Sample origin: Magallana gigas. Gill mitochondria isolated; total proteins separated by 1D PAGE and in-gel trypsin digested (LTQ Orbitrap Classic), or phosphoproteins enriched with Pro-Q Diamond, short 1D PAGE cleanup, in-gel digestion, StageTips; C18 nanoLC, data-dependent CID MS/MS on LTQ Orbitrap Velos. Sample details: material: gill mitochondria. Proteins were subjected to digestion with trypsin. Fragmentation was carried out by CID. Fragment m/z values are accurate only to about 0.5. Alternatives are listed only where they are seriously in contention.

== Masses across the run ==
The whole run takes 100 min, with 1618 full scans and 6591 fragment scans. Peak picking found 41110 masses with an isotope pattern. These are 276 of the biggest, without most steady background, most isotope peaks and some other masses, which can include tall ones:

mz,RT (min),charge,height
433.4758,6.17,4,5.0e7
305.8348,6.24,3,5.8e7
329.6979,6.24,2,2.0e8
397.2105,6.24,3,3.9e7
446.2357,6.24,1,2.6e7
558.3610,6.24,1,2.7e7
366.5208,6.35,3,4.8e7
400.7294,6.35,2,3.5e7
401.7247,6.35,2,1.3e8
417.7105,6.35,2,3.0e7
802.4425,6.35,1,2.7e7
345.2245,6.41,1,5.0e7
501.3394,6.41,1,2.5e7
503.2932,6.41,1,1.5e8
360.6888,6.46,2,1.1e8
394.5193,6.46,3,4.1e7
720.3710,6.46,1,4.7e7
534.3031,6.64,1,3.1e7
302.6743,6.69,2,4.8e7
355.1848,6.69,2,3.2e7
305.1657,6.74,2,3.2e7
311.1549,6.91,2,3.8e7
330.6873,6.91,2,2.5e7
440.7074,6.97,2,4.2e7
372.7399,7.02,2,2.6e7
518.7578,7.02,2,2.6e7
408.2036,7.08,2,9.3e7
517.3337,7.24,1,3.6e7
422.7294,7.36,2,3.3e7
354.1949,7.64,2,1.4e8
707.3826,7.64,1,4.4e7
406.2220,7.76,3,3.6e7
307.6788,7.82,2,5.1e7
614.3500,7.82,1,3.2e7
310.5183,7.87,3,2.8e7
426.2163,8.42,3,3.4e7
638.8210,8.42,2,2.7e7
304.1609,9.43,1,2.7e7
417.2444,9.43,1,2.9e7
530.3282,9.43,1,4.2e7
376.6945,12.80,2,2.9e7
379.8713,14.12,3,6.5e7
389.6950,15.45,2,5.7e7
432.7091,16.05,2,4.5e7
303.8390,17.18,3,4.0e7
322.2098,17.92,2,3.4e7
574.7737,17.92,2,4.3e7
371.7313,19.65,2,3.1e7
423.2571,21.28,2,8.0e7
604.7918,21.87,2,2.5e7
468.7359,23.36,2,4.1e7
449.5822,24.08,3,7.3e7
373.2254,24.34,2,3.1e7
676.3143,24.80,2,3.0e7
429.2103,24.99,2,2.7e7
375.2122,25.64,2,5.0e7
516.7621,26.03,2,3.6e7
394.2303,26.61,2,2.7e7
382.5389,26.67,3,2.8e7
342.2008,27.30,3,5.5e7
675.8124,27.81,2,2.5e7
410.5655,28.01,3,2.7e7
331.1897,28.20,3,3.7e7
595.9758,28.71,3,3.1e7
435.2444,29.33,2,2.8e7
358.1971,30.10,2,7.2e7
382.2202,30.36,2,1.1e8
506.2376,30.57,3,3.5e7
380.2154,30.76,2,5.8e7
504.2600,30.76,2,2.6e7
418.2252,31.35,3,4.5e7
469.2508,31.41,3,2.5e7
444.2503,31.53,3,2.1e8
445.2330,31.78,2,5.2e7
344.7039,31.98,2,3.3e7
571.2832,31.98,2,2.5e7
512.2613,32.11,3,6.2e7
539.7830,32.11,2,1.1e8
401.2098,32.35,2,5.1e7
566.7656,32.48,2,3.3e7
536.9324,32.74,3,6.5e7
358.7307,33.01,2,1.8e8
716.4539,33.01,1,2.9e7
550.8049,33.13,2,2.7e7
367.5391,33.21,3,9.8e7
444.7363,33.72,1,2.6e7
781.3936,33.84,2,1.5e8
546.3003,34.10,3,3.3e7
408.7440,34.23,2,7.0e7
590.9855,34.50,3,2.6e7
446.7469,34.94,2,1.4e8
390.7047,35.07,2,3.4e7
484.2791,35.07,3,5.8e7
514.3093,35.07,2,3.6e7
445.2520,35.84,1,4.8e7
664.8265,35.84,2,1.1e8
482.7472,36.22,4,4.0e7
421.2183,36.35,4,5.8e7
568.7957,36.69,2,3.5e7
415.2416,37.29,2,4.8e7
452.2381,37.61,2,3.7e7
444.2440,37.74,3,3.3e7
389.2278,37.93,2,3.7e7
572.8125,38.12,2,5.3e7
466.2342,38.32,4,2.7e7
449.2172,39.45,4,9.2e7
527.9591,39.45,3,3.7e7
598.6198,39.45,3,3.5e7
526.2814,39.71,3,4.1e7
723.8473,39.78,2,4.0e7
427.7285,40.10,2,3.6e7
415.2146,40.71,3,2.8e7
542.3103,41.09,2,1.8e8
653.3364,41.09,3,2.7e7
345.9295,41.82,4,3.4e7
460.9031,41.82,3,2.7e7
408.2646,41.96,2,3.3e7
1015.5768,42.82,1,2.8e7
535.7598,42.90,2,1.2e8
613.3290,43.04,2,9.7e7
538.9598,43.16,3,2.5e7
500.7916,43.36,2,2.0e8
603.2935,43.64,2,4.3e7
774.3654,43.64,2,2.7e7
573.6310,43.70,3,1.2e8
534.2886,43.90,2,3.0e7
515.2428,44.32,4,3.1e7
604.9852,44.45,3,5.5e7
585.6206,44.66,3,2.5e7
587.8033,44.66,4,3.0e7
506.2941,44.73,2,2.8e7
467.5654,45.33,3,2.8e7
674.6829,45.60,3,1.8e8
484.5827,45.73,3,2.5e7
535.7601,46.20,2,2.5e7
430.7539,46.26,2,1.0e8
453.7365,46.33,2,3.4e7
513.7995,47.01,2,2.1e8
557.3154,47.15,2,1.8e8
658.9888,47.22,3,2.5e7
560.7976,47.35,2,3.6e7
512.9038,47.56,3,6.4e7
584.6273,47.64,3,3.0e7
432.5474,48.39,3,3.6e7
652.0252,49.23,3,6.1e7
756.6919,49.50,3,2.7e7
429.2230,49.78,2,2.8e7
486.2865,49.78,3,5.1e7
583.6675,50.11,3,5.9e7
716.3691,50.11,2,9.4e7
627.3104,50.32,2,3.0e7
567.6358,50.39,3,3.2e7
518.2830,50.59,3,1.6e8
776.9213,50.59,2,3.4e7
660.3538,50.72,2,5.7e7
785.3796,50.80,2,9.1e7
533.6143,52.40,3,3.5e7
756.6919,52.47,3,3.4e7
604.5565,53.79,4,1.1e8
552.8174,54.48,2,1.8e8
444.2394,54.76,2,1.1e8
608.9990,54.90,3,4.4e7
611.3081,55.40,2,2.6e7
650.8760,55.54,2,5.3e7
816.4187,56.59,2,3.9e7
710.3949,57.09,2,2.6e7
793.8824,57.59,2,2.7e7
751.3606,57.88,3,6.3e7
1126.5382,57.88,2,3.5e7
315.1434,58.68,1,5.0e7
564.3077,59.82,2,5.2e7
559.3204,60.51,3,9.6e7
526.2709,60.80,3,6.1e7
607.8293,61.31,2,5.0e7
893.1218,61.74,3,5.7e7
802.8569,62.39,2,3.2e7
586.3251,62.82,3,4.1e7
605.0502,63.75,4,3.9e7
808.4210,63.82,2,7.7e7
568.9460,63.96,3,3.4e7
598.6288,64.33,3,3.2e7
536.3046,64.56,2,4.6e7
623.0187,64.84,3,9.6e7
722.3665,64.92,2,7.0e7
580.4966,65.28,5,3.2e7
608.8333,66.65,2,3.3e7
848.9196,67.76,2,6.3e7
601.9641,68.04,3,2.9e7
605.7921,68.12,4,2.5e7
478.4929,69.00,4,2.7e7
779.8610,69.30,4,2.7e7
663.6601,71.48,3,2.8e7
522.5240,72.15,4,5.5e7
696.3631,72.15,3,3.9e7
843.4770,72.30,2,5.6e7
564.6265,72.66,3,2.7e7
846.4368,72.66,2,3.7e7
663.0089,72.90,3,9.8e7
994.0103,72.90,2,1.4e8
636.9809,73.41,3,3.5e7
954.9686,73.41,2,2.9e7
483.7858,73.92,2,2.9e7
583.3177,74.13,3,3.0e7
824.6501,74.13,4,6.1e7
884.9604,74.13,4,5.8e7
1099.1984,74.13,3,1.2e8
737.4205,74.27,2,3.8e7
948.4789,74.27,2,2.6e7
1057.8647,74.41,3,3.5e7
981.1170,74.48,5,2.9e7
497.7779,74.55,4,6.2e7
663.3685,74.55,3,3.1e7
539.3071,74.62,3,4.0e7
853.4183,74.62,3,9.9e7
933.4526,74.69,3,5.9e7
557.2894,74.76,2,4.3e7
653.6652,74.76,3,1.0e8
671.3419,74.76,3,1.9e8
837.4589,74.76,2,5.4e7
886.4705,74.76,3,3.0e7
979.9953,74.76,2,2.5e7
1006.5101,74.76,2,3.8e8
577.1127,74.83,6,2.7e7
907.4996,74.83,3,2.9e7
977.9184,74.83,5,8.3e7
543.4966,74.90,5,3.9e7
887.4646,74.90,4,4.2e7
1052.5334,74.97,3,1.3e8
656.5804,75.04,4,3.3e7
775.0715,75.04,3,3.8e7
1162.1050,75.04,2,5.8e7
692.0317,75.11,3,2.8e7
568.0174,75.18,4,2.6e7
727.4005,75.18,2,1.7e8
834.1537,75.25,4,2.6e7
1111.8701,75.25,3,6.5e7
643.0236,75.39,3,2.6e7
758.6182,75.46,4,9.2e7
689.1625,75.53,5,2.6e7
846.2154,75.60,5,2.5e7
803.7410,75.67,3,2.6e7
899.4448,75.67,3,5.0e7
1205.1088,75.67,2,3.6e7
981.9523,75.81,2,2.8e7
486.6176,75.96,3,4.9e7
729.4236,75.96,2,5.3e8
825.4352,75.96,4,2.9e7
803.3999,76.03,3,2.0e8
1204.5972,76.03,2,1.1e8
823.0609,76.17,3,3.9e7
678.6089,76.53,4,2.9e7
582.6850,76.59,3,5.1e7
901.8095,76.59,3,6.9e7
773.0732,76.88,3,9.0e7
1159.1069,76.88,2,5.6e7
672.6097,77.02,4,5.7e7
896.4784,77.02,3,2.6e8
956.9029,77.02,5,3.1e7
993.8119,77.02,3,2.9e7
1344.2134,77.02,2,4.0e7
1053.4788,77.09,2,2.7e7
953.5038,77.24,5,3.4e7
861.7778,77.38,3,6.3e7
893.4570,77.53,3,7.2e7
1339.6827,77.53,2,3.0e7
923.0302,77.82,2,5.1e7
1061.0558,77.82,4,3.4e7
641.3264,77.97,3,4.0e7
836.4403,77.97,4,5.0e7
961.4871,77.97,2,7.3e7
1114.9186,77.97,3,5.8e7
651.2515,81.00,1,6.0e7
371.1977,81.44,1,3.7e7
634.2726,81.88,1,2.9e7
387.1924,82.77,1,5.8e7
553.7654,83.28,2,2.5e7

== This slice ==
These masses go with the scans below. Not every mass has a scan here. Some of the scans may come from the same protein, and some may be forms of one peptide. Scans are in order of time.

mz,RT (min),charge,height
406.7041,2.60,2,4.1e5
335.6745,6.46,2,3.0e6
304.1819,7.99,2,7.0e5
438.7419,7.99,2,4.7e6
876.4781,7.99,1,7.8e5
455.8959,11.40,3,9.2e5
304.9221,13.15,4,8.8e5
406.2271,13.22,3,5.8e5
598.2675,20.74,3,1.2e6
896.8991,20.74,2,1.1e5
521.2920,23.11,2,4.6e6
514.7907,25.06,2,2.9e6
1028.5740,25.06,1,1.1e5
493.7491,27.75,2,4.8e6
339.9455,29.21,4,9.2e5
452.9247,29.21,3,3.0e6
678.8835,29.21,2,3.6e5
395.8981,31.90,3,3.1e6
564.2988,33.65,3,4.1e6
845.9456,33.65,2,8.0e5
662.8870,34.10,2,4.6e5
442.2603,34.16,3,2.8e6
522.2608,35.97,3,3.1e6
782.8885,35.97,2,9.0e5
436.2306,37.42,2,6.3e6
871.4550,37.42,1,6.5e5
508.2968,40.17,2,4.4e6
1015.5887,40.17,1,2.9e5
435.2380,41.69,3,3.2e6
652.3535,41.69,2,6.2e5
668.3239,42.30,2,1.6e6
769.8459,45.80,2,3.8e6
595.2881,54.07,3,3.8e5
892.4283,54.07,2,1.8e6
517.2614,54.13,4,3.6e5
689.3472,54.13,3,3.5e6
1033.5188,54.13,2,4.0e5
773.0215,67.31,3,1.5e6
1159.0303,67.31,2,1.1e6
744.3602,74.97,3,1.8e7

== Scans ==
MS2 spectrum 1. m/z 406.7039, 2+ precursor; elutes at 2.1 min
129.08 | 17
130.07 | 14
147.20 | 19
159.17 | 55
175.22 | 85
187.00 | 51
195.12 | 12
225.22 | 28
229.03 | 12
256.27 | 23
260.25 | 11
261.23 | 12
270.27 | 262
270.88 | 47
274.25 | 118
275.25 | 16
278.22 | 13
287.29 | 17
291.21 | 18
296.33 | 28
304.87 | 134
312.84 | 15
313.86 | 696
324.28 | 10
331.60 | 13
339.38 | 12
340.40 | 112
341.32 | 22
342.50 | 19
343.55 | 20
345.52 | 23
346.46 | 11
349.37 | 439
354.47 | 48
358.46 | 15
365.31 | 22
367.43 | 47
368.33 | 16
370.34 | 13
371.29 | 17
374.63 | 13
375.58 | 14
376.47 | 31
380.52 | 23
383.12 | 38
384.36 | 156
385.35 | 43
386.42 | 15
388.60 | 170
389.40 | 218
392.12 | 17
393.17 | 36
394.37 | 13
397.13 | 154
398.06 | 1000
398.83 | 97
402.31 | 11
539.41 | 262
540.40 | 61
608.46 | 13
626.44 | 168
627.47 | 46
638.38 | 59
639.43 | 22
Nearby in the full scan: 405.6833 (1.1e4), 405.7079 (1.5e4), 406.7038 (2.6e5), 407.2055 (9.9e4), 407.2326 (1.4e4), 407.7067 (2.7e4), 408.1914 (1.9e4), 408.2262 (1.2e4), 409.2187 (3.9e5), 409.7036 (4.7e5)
Peptide: DASHQVR
Chance of being right: 99%
Protein: Peptidase S54 rhomboid domain-containing protein (A0A8W8KQF2, Magallana gigas)
Fragment assignments: a(2) 159.17, y(1) 175.22, y(4)++ or b(5)++ 270.27, y(2) or b(3) 274.25, y(5)-H2O++ 304.87, y(5)++ 313.86, y(6)-H2O++ 340.40, y(6)++ 349.37, y(3)-H2O 384.36, b(4)-H2O 393.17, p-H2O++ 398.06, y(4) 539.41, y(4) 13C 540.40, y(5) 626.44, y(5) 13C 627.47, b(6) 638.38, b(6) 13C 639.43

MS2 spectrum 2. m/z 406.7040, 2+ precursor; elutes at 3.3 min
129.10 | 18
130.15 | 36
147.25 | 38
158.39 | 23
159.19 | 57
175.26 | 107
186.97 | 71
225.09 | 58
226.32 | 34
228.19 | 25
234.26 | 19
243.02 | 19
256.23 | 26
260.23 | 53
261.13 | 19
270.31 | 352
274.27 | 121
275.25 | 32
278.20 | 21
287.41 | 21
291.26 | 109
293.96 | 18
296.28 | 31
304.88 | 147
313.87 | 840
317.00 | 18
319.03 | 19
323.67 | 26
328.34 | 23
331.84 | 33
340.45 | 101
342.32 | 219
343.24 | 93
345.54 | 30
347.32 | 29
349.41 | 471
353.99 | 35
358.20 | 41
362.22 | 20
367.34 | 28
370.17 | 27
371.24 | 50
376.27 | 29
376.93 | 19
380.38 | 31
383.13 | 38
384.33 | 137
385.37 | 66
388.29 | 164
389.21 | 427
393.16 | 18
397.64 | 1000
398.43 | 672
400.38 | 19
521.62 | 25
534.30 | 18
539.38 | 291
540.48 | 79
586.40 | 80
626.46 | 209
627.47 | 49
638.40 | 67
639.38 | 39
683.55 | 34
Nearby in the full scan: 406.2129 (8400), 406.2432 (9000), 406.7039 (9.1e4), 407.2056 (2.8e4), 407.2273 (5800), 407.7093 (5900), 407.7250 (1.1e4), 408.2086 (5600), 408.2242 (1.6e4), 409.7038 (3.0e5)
The same precursor as scan 1. The peaks in common include that scan's b(6), y(1), y(4), y(5), y(5)++ and y(6)++.
Peptide: DASHQVR
Chance of being right: 90%
Protein: Peptidase S54 rhomboid domain-containing protein (A0A8W8KQF2, Magallana gigas)
Fragment assignments: a(2) 159.19, y(1) 175.26, y(4)++ or b(5)++ 270.31, y(2) or b(3) 274.27, y(5)-H2O++ 304.88, y(5)++ 313.87, y(6)-H2O++ 340.45, y(6)++ 349.41, y(3)-H2O 384.33, p-H2O++ 397.64, y(4) 539.38, y(4) 13C 540.48, y(5) 626.46, y(5) 13C 627.47, b(6) 638.40

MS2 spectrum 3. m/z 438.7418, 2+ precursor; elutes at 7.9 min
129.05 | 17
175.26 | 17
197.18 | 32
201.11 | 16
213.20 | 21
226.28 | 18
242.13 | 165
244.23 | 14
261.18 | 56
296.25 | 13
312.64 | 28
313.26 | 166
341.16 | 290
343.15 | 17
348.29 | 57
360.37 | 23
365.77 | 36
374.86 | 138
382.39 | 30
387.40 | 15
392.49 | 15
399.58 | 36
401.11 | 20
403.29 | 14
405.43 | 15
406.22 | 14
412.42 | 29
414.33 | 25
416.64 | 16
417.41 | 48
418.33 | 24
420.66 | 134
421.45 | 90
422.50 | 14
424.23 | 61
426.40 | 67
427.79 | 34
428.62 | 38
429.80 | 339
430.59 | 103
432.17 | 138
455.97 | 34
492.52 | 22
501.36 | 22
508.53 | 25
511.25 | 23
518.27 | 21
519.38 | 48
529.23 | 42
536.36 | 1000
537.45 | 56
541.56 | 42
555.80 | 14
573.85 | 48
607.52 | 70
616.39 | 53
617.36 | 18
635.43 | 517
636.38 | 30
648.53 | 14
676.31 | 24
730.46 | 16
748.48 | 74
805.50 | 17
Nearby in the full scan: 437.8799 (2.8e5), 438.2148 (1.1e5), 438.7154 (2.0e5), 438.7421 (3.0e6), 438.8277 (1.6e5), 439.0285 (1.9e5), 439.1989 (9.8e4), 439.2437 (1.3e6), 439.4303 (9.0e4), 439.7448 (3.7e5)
Peptide: AGLVTSSNK
Chance of being right: 99%
Protein: Fascin (CGI_10025410, K1QEZ3, Magallana gigas)
Fragment assignments: b(3) 242.13, y(2) 261.18, a(4) 313.26, b(4) 341.16, y(3) 348.29, y(7)++ 374.86, a(5) 414.33, b(5)-H2O 424.23, p-H2O++ 429.80, a(6) 501.36, b(6)-H2O 511.25, y(5)-H2O 518.27, y(5)-NH3 519.38, y(5) 536.36, y(5) 13C 537.45, b(7) 616.39, y(6) 635.43, y(6) 13C 636.38, y(7) 748.48

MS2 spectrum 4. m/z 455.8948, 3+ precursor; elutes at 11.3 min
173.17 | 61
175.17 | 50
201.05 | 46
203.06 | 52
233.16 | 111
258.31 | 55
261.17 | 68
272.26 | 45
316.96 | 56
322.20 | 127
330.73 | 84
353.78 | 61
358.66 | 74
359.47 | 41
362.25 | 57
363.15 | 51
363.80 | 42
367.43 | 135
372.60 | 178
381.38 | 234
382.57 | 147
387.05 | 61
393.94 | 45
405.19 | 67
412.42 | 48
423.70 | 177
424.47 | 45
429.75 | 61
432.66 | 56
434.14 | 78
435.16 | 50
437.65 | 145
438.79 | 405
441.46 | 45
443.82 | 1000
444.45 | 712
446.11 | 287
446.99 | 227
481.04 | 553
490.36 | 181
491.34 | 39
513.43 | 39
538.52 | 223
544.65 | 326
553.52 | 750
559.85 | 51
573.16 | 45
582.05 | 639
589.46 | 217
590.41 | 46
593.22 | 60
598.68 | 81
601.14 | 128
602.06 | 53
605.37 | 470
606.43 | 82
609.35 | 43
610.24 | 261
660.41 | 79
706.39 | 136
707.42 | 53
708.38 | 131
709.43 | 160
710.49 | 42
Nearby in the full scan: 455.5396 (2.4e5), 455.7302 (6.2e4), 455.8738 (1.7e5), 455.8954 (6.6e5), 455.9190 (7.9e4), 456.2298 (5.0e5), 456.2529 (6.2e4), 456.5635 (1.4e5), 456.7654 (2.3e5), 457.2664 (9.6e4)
Peptide: FLRNETDNQTK
Chance of being right: 65%
Protein: Peptidase S54 rhomboid domain-containing protein (A0A8W8KQF2, Magallana gigas), if the peptide is right
Fragment assignments: a(2) 233.16, b(2) 261.17, b(5)++ 330.73, y(6)++ 353.78, b(6)++ 381.38, b(7)++ 438.79, y(4) 490.36, y(4) 13C 491.34, y(9)++ 553.52, b(9)++ 559.85, y(5) 605.37, y(5) 13C 606.43, y(10)++ or b(10)++ 610.24, b(5) 660.41, y(6) 706.39, y(6) 13C 707.42

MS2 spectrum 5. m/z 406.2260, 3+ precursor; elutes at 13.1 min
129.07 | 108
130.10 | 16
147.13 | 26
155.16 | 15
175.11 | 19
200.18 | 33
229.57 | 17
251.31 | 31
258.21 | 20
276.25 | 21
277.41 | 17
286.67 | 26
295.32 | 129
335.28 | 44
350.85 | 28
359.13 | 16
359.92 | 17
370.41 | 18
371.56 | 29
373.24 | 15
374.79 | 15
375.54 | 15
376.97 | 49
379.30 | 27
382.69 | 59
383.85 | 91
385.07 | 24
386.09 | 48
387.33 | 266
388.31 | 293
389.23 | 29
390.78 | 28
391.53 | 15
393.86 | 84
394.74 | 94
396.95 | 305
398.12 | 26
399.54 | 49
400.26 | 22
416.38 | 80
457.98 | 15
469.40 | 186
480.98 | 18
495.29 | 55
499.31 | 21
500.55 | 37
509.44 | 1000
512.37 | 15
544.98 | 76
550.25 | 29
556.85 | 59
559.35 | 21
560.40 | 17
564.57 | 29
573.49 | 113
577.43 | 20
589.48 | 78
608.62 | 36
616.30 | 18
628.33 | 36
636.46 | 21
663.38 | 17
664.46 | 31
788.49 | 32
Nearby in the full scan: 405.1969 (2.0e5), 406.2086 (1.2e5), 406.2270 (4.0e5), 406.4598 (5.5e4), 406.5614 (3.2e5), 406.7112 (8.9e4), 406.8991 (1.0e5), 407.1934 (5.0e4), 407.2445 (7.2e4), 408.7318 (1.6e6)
Peptide: AKGELEWQKK
Chance of being right: 99%
Protein: Peptidase S54 rhomboid domain-containing protein (A0A8W8KQF2, Magallana gigas)
Fragment assignments: y(1)-H2O or b(3)++ 129.07, y(1) 147.13, b(2) 200.18, y(4)++ 295.32, y(6)++ 416.38, b(5) 499.31, y(8)++ 509.44, y(9)++ 573.49, y(4) 589.48, b(6) 628.33

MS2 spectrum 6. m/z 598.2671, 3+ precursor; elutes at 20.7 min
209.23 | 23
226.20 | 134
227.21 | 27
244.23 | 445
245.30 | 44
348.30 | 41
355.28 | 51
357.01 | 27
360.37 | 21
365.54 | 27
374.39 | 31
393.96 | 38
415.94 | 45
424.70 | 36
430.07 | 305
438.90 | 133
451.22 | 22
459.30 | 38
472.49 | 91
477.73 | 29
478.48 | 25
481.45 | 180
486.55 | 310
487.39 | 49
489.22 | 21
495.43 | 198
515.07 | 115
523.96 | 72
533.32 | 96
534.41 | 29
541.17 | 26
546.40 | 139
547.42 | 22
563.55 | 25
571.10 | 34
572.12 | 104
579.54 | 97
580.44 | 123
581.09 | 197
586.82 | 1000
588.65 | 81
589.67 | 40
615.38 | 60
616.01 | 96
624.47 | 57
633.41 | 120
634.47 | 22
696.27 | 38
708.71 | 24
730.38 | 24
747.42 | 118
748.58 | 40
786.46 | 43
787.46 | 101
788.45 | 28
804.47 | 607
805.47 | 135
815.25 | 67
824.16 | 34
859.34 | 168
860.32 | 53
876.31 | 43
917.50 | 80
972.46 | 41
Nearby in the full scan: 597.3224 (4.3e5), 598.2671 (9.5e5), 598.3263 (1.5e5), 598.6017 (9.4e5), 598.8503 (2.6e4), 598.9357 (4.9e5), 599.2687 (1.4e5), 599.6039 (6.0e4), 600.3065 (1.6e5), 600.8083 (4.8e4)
Peptide: QM(ox)EHGNYLGNSGENVK
Chance of being right: 99%
Protein: Fascin (CGI_10025410, K1QEZ3, Magallana gigas)
Fragment assignments: y(3) 360.37, b(7)++ 438.90, y(9)++ 459.30, b(8)-H2O++ 486.55, b(8)++ 495.43, b(9)++ 523.96, y(5) 546.40, y(5) 13C 547.42, b(10)++ 581.09, b(11)++ 624.47, y(6) 633.41, y(6) 13C 634.47, b(6)-NH3 696.27, y(7)-NH3 730.38, y(7) 747.42, y(7) 13C 748.58, y(8)-H2O 786.46, y(8)-NH3 787.46, y(8)-NH3 13C 788.45, y(8) 804.47, y(8) 13C 805.47, b(7)-NH3 859.34, b(7)-NH3 13C 860.32, b(7) 876.31, y(9) 917.50, b(8)-NH3 972.46

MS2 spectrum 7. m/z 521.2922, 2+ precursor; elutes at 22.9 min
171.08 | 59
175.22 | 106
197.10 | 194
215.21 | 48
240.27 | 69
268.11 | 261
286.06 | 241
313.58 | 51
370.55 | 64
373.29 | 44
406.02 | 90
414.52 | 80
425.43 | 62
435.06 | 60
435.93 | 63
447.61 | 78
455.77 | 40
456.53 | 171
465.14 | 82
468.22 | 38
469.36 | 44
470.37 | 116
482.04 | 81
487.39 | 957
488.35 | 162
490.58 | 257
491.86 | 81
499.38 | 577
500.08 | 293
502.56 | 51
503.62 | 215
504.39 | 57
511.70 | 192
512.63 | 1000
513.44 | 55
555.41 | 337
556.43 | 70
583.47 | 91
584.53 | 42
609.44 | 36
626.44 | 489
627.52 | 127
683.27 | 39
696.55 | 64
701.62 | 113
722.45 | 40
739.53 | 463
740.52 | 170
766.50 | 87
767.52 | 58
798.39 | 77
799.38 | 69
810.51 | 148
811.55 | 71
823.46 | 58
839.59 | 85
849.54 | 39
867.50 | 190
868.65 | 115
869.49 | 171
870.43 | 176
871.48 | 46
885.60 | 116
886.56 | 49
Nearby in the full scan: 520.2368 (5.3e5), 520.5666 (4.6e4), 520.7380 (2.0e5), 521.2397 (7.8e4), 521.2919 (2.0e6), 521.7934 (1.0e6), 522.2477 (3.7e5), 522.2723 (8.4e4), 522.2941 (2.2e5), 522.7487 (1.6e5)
Peptide: (ac)-ATALRPNTR
Chance of being right: 98%
Protein: Peptidase S54 rhomboid domain-containing protein (A0A8W8KQF2, Magallana gigas)
Fragment assignments: y(1) 175.22, b(2)-H2O 197.10, b(2) 215.21, b(3)-H2O 268.11, b(3) 286.06, y(3)-NH3 373.29, y(8)++ 465.14, y(4)-H2O 469.36, y(4)-NH3 470.37, y(4) 487.39, y(4) 13C 488.35, p-H2O++ 512.63, b(5) 555.41, b(5) 13C 556.43, b(7) 766.50, y(7)-NH3 810.51, y(7)-NH3 13C 811.55, b(8)-H2O 849.54, b(8) 867.50, b(8) 13C 868.65

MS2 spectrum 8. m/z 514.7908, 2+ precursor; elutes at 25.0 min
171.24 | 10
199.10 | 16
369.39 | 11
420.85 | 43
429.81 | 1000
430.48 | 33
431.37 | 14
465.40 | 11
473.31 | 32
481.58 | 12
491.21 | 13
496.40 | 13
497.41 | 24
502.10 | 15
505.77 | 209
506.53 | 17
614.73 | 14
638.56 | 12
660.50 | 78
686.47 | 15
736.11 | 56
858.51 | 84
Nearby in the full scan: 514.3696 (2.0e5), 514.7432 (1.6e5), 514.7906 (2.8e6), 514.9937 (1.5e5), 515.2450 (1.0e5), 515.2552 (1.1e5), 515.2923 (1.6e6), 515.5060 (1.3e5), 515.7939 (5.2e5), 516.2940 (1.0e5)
Peptide: VAPTPGPYVK
Chance of being right: 90%
Protein: Adenylyl cyclase-associated protein (CGI_10022483, K1QI97, Magallana gigas)
Fragment assignments: y(8)-H2O++ 420.85, y(8)++ 429.81, p-H2O++ 505.77, y(6) 660.50, y(8) 858.51

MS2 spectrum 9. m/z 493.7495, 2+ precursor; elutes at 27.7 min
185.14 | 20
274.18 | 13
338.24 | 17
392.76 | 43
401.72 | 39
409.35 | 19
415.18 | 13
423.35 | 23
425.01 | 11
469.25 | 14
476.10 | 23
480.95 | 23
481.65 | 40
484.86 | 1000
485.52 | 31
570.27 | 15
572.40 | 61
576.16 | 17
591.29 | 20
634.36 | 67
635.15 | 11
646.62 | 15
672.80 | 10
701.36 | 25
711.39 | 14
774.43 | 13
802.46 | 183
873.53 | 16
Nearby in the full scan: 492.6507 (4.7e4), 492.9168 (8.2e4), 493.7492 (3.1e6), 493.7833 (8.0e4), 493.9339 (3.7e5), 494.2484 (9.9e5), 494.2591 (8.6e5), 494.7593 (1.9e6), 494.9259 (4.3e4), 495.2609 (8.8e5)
Peptide: IATEYAYR
Chance of being right: 99%
Protein: Peptidase S54 rhomboid domain-containing protein (A0A8W8KQF2, Magallana gigas)
Fragment assignments: b(2) 185.14, y(6)-H2O++ 392.76, y(6)++ 401.72, p-H2O++ 484.86, y(4) 572.40, y(5) 701.36, y(6) 802.46

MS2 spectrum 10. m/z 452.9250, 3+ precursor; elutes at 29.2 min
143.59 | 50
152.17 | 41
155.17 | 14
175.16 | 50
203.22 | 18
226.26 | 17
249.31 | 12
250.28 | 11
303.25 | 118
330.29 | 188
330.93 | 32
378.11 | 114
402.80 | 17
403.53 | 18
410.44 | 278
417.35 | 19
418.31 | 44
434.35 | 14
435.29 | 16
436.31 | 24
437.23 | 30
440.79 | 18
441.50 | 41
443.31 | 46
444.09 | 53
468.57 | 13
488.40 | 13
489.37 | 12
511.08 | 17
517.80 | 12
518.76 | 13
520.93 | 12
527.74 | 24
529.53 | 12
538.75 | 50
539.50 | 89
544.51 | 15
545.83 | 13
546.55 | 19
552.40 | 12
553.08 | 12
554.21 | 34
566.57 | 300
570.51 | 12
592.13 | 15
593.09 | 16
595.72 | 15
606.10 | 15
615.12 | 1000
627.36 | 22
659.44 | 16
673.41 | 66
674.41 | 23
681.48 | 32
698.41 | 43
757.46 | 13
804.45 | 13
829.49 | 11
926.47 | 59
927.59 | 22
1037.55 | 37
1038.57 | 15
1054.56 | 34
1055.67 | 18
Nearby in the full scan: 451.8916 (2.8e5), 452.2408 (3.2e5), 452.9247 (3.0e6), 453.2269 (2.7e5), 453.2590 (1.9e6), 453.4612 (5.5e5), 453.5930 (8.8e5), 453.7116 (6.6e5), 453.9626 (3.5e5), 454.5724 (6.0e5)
Peptide: KPPVFELQDKR
Chance of being right: 99%
Protein: Adenylyl cyclase-associated protein (CGI_10022483, K1QI97, Magallana gigas)
Fragment assignments: y(2)++ 152.17, y(1) 175.16, y(2) 303.25, y(5)++ 330.29, y(9)+++ 378.11, y(10)+++ 410.44, y(3) 418.31, b(9)++ 527.74, y(9)++ 566.57, y(10)++ 615.12, b(6)-NH3 681.48, b(6) 698.41, b(9)-NH3 1037.55, b(9)-NH3 13C 1038.57, b(9) 1054.56, b(9) 13C 1055.67

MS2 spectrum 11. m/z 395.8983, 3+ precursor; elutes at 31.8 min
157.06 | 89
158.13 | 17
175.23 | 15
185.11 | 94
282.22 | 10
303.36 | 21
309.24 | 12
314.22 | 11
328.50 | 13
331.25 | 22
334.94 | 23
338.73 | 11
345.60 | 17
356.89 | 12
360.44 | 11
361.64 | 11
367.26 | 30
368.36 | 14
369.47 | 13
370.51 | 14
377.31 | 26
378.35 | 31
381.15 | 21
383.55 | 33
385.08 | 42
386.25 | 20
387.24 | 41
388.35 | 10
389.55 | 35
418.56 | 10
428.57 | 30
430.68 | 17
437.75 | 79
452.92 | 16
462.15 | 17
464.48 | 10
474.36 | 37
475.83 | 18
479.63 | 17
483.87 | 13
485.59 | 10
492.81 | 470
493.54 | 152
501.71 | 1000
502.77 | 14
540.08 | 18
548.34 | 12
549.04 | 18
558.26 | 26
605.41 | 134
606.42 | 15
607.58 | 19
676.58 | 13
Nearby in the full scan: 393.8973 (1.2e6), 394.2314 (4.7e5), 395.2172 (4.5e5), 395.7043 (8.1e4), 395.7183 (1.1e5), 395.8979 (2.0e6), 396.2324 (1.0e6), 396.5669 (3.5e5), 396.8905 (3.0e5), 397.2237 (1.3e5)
Peptide: unassigned

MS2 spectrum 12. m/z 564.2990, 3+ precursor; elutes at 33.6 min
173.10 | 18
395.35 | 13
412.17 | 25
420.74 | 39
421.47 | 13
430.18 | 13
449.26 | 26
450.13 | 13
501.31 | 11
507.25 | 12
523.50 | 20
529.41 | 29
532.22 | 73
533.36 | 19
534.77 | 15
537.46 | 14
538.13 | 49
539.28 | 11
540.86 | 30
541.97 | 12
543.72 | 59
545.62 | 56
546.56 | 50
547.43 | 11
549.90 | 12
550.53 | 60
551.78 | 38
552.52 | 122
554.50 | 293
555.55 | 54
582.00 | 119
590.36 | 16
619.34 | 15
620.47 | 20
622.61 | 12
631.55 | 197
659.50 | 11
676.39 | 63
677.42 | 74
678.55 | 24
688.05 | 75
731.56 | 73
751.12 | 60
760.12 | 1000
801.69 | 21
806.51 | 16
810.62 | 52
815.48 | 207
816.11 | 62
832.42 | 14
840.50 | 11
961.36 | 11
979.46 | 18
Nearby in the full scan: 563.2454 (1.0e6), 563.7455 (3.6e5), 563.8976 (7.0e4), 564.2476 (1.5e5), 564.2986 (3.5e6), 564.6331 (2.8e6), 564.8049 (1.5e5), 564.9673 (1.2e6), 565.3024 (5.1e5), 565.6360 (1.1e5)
Peptide: ATGSLVATTEAVGEKEK
Chance of being right: 99%
Protein: Fascin (CGI_10025410, K1QEZ3, Magallana gigas)
Fragment assignments: b(5)-H2O 412.17, b(6) 529.41, y(16)+++ 540.86, y(11)++ 582.00, y(12)++ 631.55, y(13)++ 688.05, y(14)++ 731.56, y(15)++ 760.12, y(16)++ 810.62

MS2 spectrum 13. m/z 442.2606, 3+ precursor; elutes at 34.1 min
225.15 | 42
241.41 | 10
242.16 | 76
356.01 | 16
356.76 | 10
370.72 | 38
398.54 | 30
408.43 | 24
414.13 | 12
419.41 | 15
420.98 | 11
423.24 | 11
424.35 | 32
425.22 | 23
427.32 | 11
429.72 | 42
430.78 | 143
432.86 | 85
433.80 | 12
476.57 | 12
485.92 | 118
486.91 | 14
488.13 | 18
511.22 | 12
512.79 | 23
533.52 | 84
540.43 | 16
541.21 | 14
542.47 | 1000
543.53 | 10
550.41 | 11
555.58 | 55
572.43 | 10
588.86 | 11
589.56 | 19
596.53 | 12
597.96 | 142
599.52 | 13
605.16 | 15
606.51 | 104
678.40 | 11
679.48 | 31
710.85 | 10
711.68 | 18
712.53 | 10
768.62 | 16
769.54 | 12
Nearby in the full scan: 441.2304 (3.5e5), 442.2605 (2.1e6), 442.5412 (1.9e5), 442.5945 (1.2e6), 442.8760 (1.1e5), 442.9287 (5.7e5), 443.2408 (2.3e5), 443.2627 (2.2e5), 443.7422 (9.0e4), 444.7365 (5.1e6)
Peptide: LQIRPQTALER
Chance of being right: 99%
Protein: Peptidase S54 rhomboid domain-containing protein (A0A8W8KQF2, Magallana gigas)
Fragment assignments: b(2)-NH3 225.15, b(2) 242.16, y(8)++ 485.92, y(9)-H2O++ 533.52, y(9)++ 542.47, y(10)++ 606.51

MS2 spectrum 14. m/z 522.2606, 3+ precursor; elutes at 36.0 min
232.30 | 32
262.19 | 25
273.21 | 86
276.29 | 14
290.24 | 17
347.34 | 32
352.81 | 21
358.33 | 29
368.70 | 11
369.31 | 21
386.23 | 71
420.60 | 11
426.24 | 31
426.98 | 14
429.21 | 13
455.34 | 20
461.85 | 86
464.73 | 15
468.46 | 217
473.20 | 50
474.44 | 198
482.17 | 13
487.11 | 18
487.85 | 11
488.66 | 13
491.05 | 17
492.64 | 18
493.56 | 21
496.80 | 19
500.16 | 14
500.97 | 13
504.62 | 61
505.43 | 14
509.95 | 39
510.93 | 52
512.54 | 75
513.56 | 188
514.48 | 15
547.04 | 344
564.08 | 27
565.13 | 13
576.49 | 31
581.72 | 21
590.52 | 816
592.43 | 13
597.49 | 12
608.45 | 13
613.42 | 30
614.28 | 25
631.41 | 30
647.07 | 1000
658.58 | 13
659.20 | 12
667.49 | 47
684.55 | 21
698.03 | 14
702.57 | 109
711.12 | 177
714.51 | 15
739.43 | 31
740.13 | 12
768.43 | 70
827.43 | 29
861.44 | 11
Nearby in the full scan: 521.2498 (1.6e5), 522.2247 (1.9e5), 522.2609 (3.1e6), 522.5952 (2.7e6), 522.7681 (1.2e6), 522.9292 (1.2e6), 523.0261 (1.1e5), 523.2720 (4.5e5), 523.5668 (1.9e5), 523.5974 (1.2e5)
Peptide: SGQISGLAFKDNDGR
Chance of being right: 99%
Protein: Fascin (CGI_10025410, K1QEZ3, Magallana gigas)
Fragment assignments: y(2) 232.30, b(3) 273.21, y(3) 347.34, y(6)++ 352.81, b(4)-NH3 369.31, b(4) 386.23, y(8)++ 461.85, y(13)-H2O+++ 468.46, b(5) 473.20, y(13)+++ 474.44, y(10)++ 547.04, y(5) 576.49, y(11)++ 590.52, y(12)++ 647.07, b(13)++ 667.49, y(13)++ 711.12, y(14)++ 739.43

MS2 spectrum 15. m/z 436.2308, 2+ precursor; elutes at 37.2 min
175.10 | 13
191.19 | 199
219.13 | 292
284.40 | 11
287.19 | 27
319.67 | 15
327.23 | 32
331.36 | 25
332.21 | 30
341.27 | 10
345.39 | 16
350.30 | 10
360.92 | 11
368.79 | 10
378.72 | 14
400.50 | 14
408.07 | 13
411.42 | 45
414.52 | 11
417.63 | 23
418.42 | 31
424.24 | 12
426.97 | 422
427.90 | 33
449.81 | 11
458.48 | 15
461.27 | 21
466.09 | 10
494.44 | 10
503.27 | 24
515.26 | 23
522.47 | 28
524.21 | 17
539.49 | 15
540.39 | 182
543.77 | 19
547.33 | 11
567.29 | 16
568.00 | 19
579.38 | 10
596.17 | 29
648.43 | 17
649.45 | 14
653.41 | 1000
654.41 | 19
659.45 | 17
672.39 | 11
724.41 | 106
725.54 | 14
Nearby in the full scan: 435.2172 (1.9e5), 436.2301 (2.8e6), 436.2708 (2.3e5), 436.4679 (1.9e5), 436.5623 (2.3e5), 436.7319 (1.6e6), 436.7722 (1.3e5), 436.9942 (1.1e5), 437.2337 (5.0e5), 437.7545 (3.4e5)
Peptide: FAIEYTK
Chance of being right: 99%
Protein: Fascin (CGI_10025410, K1QEZ3, Magallana gigas)
Fragment assignments: a(2) 191.19, b(2) 219.13, y(5)++ 327.23, b(3) 332.21, y(3) 411.42, p-H2O++ 426.97, b(4) 461.27, y(4) 540.39, y(5) 653.41, y(5) 13C 654.41, y(6) 724.41, y(6) 13C 725.54

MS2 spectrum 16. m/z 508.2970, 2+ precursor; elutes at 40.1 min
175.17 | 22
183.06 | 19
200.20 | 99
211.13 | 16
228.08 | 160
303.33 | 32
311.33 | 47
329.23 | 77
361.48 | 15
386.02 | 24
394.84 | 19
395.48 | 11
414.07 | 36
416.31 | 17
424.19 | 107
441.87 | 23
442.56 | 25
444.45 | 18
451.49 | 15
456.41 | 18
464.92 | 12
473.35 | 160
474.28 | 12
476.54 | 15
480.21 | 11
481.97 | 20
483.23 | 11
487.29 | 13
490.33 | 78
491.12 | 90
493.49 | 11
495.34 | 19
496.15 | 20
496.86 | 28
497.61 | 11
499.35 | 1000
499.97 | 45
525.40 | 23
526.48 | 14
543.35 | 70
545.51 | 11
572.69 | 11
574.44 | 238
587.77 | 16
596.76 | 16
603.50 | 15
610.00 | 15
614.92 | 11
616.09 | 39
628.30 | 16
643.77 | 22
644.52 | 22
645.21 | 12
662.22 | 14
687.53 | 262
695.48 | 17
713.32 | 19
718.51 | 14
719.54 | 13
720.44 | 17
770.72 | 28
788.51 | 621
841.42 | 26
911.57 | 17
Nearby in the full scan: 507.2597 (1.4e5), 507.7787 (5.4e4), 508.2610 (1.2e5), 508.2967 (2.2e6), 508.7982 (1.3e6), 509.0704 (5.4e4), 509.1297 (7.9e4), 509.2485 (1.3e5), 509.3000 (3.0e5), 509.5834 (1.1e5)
Peptide: NLTLTGIQR
Chance of being right: 99%
Protein: Peptidase S54 rhomboid domain-containing protein (A0A8W8KQF2, Magallana gigas)
Fragment assignments: y(1) 175.17, a(2) 200.20, b(2) 228.08, y(2) 303.33, b(3)-H2O 311.33, b(3) 329.23, b(4)-H2O 424.19, y(4) 473.35, y(4) 13C 474.28, p-H2O++ 499.35, b(5)-H2O 525.40, b(5) 543.35, y(5) 574.44, y(6) 687.53, y(7) 788.51, b(8) 841.42

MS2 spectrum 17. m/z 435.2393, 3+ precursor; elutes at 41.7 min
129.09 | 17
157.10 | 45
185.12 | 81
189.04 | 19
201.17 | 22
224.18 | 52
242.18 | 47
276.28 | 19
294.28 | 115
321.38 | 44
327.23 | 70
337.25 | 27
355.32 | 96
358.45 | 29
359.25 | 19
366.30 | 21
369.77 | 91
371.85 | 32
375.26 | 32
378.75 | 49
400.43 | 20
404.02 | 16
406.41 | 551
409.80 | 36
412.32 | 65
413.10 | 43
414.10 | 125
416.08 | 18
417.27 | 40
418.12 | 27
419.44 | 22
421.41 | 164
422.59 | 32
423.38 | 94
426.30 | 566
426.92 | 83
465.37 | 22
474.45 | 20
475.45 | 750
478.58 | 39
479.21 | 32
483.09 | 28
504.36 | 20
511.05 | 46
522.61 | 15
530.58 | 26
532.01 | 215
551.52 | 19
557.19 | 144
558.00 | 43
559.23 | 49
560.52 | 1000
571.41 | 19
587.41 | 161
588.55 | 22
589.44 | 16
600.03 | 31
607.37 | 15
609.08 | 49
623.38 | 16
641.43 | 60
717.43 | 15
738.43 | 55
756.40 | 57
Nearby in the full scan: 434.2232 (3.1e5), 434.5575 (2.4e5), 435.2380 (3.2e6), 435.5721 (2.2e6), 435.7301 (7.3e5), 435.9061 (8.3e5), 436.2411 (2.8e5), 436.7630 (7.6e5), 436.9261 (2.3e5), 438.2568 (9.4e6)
Peptide: SPGISFKPDSLR
Chance of being right: 99%
Protein: Peptidase S54 rhomboid domain-containing protein (A0A8W8KQF2, Magallana gigas)
Fragment assignments: b(2) 185.12, b(3)-H2O 224.18, b(3) 242.18, y(5)++ 294.28, b(4)-H2O 337.25, b(4) 355.32, y(3) 375.26, y(11)+++ 406.41, b(9)++ 465.37, y(8)++ 475.45, y(9)++ 532.01, y(10)++ 560.52, y(5) 587.41, y(5) 13C 588.55, y(11)++ 609.08

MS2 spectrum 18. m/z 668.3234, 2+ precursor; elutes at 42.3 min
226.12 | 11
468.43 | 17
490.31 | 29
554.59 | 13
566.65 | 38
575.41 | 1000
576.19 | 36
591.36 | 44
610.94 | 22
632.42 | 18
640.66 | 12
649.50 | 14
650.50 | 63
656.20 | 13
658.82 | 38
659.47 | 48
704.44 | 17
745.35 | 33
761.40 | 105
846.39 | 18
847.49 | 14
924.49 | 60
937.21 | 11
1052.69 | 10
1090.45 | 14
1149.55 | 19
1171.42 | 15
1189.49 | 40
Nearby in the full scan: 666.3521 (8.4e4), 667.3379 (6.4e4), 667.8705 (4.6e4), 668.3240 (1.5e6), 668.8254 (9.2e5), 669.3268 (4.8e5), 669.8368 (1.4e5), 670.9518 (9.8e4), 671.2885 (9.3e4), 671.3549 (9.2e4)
Peptide: DAPQYGLTDEVK
Chance of being right: 99%
Protein: Peptidase S54 rhomboid domain-containing protein (A0A8W8KQF2, Magallana gigas)
Fragment assignments: y(4) 490.31, y(10)++ 575.41, y(5) 591.36, y(11)++ 610.94, p-H2O++ 659.47, b(7) 745.35, y(7) 761.40, b(8) 846.39, y(8) 924.49, b(10) 1090.45, b(11) 1189.49

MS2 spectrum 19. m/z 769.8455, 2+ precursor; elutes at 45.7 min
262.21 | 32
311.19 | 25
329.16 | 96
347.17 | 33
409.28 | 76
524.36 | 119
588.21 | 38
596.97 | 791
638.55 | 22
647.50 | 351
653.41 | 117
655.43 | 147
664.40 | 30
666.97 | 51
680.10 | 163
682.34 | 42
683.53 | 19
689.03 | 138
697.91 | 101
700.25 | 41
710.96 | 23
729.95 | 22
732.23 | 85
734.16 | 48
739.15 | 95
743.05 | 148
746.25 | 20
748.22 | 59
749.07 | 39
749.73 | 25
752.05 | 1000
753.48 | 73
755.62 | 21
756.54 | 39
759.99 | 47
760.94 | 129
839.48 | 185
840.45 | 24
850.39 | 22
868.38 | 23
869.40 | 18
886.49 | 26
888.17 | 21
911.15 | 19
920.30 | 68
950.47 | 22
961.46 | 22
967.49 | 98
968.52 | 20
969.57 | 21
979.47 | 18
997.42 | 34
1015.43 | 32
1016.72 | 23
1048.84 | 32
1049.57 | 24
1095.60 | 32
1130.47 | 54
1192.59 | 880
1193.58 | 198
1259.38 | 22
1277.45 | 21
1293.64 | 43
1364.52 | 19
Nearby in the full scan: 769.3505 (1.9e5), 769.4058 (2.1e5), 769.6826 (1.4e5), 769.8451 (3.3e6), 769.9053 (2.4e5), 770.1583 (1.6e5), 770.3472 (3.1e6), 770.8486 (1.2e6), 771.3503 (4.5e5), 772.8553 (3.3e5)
Peptide: GSTTPQQWEDFSR
Chance of being right: 99%
Protein: Peptidase S54 rhomboid domain-containing protein (A0A8W8KQF2, Magallana gigas)
Fragment assignments: y(2) 262.21, b(4)-H2O 329.16, b(4) 347.17, y(3) 409.28, y(4) 524.36, y(9)++ 596.97, y(10)++ 647.50, y(5) 653.41, b(7)-H2O 682.34, y(11)-H2O++ 689.03, y(11)++ 697.91, b(7) 700.25, p-H2O++ 760.94, y(6) 839.48, y(6) 13C 840.45, b(8)-H2O 868.38, b(8) 886.49, y(7)-NH3 950.47, y(7) 967.49, y(7) 13C 968.52, b(9)-H2O 997.42, b(9) 1015.43, y(8) 1095.60, b(10) 1130.47, y(9) 1192.59, y(9) 13C 1193.58, b(11) 1277.45, y(10) 1293.64, b(12) 1364.52

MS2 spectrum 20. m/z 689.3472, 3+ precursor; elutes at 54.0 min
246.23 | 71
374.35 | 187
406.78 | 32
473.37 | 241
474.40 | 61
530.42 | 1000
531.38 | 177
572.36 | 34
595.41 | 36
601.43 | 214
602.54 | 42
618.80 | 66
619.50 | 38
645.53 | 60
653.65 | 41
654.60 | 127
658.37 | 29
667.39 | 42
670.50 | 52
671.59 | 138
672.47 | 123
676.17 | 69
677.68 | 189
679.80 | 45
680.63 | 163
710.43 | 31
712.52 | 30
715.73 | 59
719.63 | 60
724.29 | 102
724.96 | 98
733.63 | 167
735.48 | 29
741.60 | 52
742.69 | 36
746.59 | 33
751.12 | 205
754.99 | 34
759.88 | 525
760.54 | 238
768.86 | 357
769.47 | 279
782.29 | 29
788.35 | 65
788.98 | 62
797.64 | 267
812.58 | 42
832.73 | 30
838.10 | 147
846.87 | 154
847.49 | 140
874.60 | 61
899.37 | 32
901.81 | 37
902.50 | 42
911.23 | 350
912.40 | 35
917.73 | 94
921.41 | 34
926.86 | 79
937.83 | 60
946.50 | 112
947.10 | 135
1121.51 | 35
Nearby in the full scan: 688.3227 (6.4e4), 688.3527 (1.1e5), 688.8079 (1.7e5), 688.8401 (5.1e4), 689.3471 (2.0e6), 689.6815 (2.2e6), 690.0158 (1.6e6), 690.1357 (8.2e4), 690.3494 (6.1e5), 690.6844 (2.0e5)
Peptide: TIDNKYWSLDAASAGVQAR
Chance of being right: 98%
Protein: Fascin (CGI_10025410, K1QEZ3, Magallana gigas)
Fragment assignments: y(2) 246.23, y(3) 374.35, y(4) 473.37, y(4) 13C 474.40, y(5) 530.42, y(5) 13C 531.38, b(5) 572.36, y(6) 601.43, y(6) 13C 602.54, b(11)++ 654.60, y(7)-H2O 670.50, b(13)++ 733.63, b(6) 735.48, y(8)-H2O 741.60, b(14)-H2O++ 759.88, b(14)++ 768.86, b(15)++ 797.64, b(16)-H2O++ 838.10, b(16)++ 846.87, b(17)++ 911.23, y(17)-H2O++ 917.73, b(18)++ 946.50

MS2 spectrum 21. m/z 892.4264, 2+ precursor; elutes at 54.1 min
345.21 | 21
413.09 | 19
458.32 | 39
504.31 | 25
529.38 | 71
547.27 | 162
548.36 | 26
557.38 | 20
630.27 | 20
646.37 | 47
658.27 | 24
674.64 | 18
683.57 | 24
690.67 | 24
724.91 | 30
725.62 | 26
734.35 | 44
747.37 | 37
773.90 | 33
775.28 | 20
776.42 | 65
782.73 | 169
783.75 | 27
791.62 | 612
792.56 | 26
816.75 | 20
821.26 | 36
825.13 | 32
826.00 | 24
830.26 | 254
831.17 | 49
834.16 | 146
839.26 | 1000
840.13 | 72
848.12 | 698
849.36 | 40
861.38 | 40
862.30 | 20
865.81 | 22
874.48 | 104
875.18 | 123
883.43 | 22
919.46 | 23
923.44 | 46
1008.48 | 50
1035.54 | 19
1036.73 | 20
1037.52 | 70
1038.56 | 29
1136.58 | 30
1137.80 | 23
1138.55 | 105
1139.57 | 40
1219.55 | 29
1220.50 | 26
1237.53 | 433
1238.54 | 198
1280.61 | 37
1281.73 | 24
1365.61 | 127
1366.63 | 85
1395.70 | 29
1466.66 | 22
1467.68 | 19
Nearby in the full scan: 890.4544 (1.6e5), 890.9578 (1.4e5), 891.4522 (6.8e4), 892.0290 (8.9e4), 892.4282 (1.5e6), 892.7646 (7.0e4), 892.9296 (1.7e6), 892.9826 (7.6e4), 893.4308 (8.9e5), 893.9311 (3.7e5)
Peptide: TTWDGSKFNTVQTDIA
Chance of being right: 99%
Protein: Adenylyl cyclase-associated protein (CGI_10022483, K1QI97, Magallana gigas)
Fragment assignments: b(4) 504.31, y(5) 547.27, y(5) 13C 548.36, b(6)-H2O 630.27, y(6) 646.37, y(7) 747.37, b(7) 776.42, y(14)++ or b(14)++ 791.62, b(15)++ 848.12, y(8) 861.38, y(8) 13C 862.30, p-H2O++ 883.43, b(8) 923.44, y(9) 1008.48, b(9) 1037.52, b(9) 13C 1038.56, y(10) 1136.58, b(10) 1138.55, b(10) 13C 1139.57, b(11)-H2O 1219.55, b(11) 1237.53, b(11) 13C 1238.54, y(12) 1280.61, y(12) 13C 1281.73, b(12) 1365.61, b(12) 13C 1366.63, y(13) 1395.70, b(13) 1466.66, b(13) 13C 1467.68

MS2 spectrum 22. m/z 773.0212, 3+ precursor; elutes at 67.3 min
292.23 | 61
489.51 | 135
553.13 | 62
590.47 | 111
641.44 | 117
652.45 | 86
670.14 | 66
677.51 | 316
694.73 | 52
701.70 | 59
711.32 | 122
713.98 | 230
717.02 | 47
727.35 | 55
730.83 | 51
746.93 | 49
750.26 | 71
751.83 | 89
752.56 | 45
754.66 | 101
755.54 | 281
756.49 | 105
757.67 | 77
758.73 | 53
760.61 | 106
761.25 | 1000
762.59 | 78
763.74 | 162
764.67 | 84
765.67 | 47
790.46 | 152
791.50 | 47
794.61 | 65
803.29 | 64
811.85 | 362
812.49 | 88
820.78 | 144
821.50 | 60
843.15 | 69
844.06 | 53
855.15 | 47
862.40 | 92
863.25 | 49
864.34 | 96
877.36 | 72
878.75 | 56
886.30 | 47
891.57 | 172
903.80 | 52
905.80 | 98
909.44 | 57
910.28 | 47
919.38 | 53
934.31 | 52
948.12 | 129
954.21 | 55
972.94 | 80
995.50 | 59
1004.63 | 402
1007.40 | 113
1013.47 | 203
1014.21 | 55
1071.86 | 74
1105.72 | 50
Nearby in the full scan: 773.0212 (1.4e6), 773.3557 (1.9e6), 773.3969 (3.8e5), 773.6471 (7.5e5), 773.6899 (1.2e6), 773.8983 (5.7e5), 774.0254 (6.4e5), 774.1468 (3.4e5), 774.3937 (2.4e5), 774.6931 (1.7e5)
Peptide: YQPPDWFTNNYTISTNAER
Chance of being right: 99%
Protein: Peptidase S54 rhomboid domain-containing protein (A0A8W8KQF2, Magallana gigas)
Fragment assignments: b(2) 292.23, y(4) 489.51, y(5) 590.47, y(6) 677.51, b(11)++ 713.98, b(12)-H2O++ 755.54, y(7) 790.46, y(7) 13C 791.50, b(13)-H2O++ 811.85, b(14)++ 864.34, y(8) 891.57, y(17)-H2O++ 1004.63, b(17)++ 1007.40, y(17)++ 1013.47

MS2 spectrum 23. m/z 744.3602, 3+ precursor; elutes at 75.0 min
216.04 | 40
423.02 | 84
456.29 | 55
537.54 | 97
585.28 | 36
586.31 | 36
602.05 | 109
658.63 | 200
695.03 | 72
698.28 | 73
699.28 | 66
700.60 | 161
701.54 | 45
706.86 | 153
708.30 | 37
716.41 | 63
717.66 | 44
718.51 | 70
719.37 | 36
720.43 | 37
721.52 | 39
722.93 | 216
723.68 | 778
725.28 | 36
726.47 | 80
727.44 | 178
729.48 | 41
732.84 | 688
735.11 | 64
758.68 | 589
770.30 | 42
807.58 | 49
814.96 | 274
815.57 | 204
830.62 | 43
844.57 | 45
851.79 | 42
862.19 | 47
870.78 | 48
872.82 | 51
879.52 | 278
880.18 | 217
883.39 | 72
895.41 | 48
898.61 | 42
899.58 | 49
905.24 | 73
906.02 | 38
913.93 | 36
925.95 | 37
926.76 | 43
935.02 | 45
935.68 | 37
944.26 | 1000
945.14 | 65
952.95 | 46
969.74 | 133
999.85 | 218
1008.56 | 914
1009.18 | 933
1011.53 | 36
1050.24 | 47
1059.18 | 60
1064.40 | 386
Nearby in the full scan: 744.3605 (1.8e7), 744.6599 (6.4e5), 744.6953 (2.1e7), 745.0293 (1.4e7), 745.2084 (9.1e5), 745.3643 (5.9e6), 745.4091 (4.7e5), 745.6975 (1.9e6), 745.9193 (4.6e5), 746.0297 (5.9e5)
Peptide: NTEEEIAELENDIRGIEEK
Chance of being right: 99%
Protein: Peptidase S54 rhomboid domain-containing protein (A0A8W8KQF2, Magallana gigas)
Fragment assignments: b(2) 216.04, y(7)++ 423.02, y(9)++ 537.54, b(5)-H2O 585.28, y(10)++ 602.05, y(11)++ 658.63, b(6)-H2O 698.28, y(18)-H2O+++ 700.60, b(6) 716.41, y(12)++ 722.93, y(13)++ 758.68, b(7)-NH3 770.30, y(14)++ 814.96, y(7) 844.57, y(15)++ 879.52, b(16)++ 913.93, y(16)++ 944.26, b(17)-H2O++ 969.74, y(17)-H2O++ or y(17)-NH3++ 999.85, y(17)++ 1008.56, y(18)++ 1059.18

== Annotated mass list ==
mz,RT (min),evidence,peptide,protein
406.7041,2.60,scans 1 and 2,DASHQVR,Peptidase S54 rhomboid domain-containing protein (A0A8W8KQF2)
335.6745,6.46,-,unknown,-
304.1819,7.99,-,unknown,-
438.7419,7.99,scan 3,AGLVTSSNK,Fascin (K1QEZ3)
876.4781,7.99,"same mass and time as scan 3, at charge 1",AGLVTSSNK,Fascin (K1QEZ3)
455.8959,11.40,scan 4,FLRNETDNQTK (uncertain),"Peptidase S54 rhomboid domain-containing protein (A0A8W8KQF2), if the peptide is right"
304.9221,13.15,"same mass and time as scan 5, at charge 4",AKGELEWQKK,Peptidase S54 rhomboid domain-containing protein (A0A8W8KQF2)
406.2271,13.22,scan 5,AKGELEWQKK,Peptidase S54 rhomboid domain-containing protein (A0A8W8KQF2)
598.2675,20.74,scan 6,QM(ox)EHGNYLGNSGENVK,Fascin (K1QEZ3)
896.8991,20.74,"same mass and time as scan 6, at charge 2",QM(ox)EHGNYLGNSGENVK,Fascin (K1QEZ3)
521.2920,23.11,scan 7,(ac)-ATALRPNTR,Peptidase S54 rhomboid domain-containing protein (A0A8W8KQF2)
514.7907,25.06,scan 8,VAPTPGPYVK,Adenylyl cyclase-associated protein (K1QI97)
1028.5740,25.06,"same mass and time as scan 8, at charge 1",VAPTPGPYVK,Adenylyl cyclase-associated protein (K1QI97)
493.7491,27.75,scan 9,IATEYAYR,Peptidase S54 rhomboid domain-containing protein (A0A8W8KQF2)
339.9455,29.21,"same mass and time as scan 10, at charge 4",KPPVFELQDKR,Adenylyl cyclase-associated protein (K1QI97)
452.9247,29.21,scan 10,KPPVFELQDKR,Adenylyl cyclase-associated protein (K1QI97)
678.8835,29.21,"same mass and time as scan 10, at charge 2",KPPVFELQDKR,Adenylyl cyclase-associated protein (K1QI97)
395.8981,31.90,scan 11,unknown,-
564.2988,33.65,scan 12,ATGSLVATTEAVGEKEK,Fascin (K1QEZ3)
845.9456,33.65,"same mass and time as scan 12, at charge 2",ATGSLVATTEAVGEKEK,Fascin (K1QEZ3)
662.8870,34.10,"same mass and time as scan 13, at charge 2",LQIRPQTALER,Peptidase S54 rhomboid domain-containing protein (A0A8W8KQF2)
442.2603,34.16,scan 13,LQIRPQTALER,Peptidase S54 rhomboid domain-containing protein (A0A8W8KQF2)
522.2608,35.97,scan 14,SGQISGLAFKDNDGR,Fascin (K1QEZ3)
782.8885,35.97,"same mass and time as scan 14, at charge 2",SGQISGLAFKDNDGR,Fascin (K1QEZ3)
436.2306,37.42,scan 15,FAIEYTK,Fascin (K1QEZ3)
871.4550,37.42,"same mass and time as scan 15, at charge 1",FAIEYTK,Fascin (K1QEZ3)
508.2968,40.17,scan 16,NLTLTGIQR,Peptidase S54 rhomboid domain-containing protein (A0A8W8KQF2)
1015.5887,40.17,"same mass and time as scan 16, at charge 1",NLTLTGIQR,Peptidase S54 rhomboid domain-containing protein (A0A8W8KQF2)
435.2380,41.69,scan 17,SPGISFKPDSLR,Peptidase S54 rhomboid domain-containing protein (A0A8W8KQF2)
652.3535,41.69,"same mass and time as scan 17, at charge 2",SPGISFKPDSLR,Peptidase S54 rhomboid domain-containing protein (A0A8W8KQF2)
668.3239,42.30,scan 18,DAPQYGLTDEVK,Peptidase S54 rhomboid domain-containing protein (A0A8W8KQF2)
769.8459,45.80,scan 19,GSTTPQQWEDFSR,Peptidase S54 rhomboid domain-containing protein (A0A8W8KQF2)
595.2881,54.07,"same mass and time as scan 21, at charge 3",TTWDGSKFNTVQTDIA,Adenylyl cyclase-associated protein (K1QI97)
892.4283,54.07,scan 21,TTWDGSKFNTVQTDIA,Adenylyl cyclase-associated protein (K1QI97)
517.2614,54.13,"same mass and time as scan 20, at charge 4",TIDNKYWSLDAASAGVQAR,Fascin (K1QEZ3)
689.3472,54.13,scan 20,TIDNKYWSLDAASAGVQAR,Fascin (K1QEZ3)
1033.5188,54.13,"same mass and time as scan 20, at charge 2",TIDNKYWSLDAASAGVQAR,Fascin (K1QEZ3)
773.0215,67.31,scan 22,YQPPDWFTNNYTISTNAER,Peptidase S54 rhomboid domain-containing protein (A0A8W8KQF2)
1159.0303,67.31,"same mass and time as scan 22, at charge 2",YQPPDWFTNNYTISTNAER,Peptidase S54 rhomboid domain-containing protein (A0A8W8KQF2)
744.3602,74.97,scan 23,NTEEEIAELENDIRGIEEK,Peptidase S54 rhomboid domain-containing protein (A0A8W8KQF2)

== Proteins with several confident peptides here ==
- Scans 1, 2, 5, 7, 9, 13, 16, 17, 18, 19, 22 and 23: 11 peptides of Peptidase S54 rhomboid domain-containing protein (A0A8W8KQF2, Magallana gigas). These scans cover residues 726-753, 756-762, 919-930, 934-946, 982-989, 998-1026, 1055-1066 and 1120-1139 of its 1146 residues. Scan 4 may belong here too.
- Scans 3, 6, 12, 14, 15 and 20: 6 peptides of Fascin (CGI_10025410, K1QEZ3, Magallana gigas). These scans cover residues 19-27, 93-99, 108-123, 218-232, 311-329 and 363-379 of its 499 residues.
- Scans 8, 10 and 21: 3 peptides of Adenylyl cyclase-associated protein (CGI_10022483, K1QI97, Magallana gigas). These scans cover residues 262-271, 462-472 and 603-618 of its 618 residues.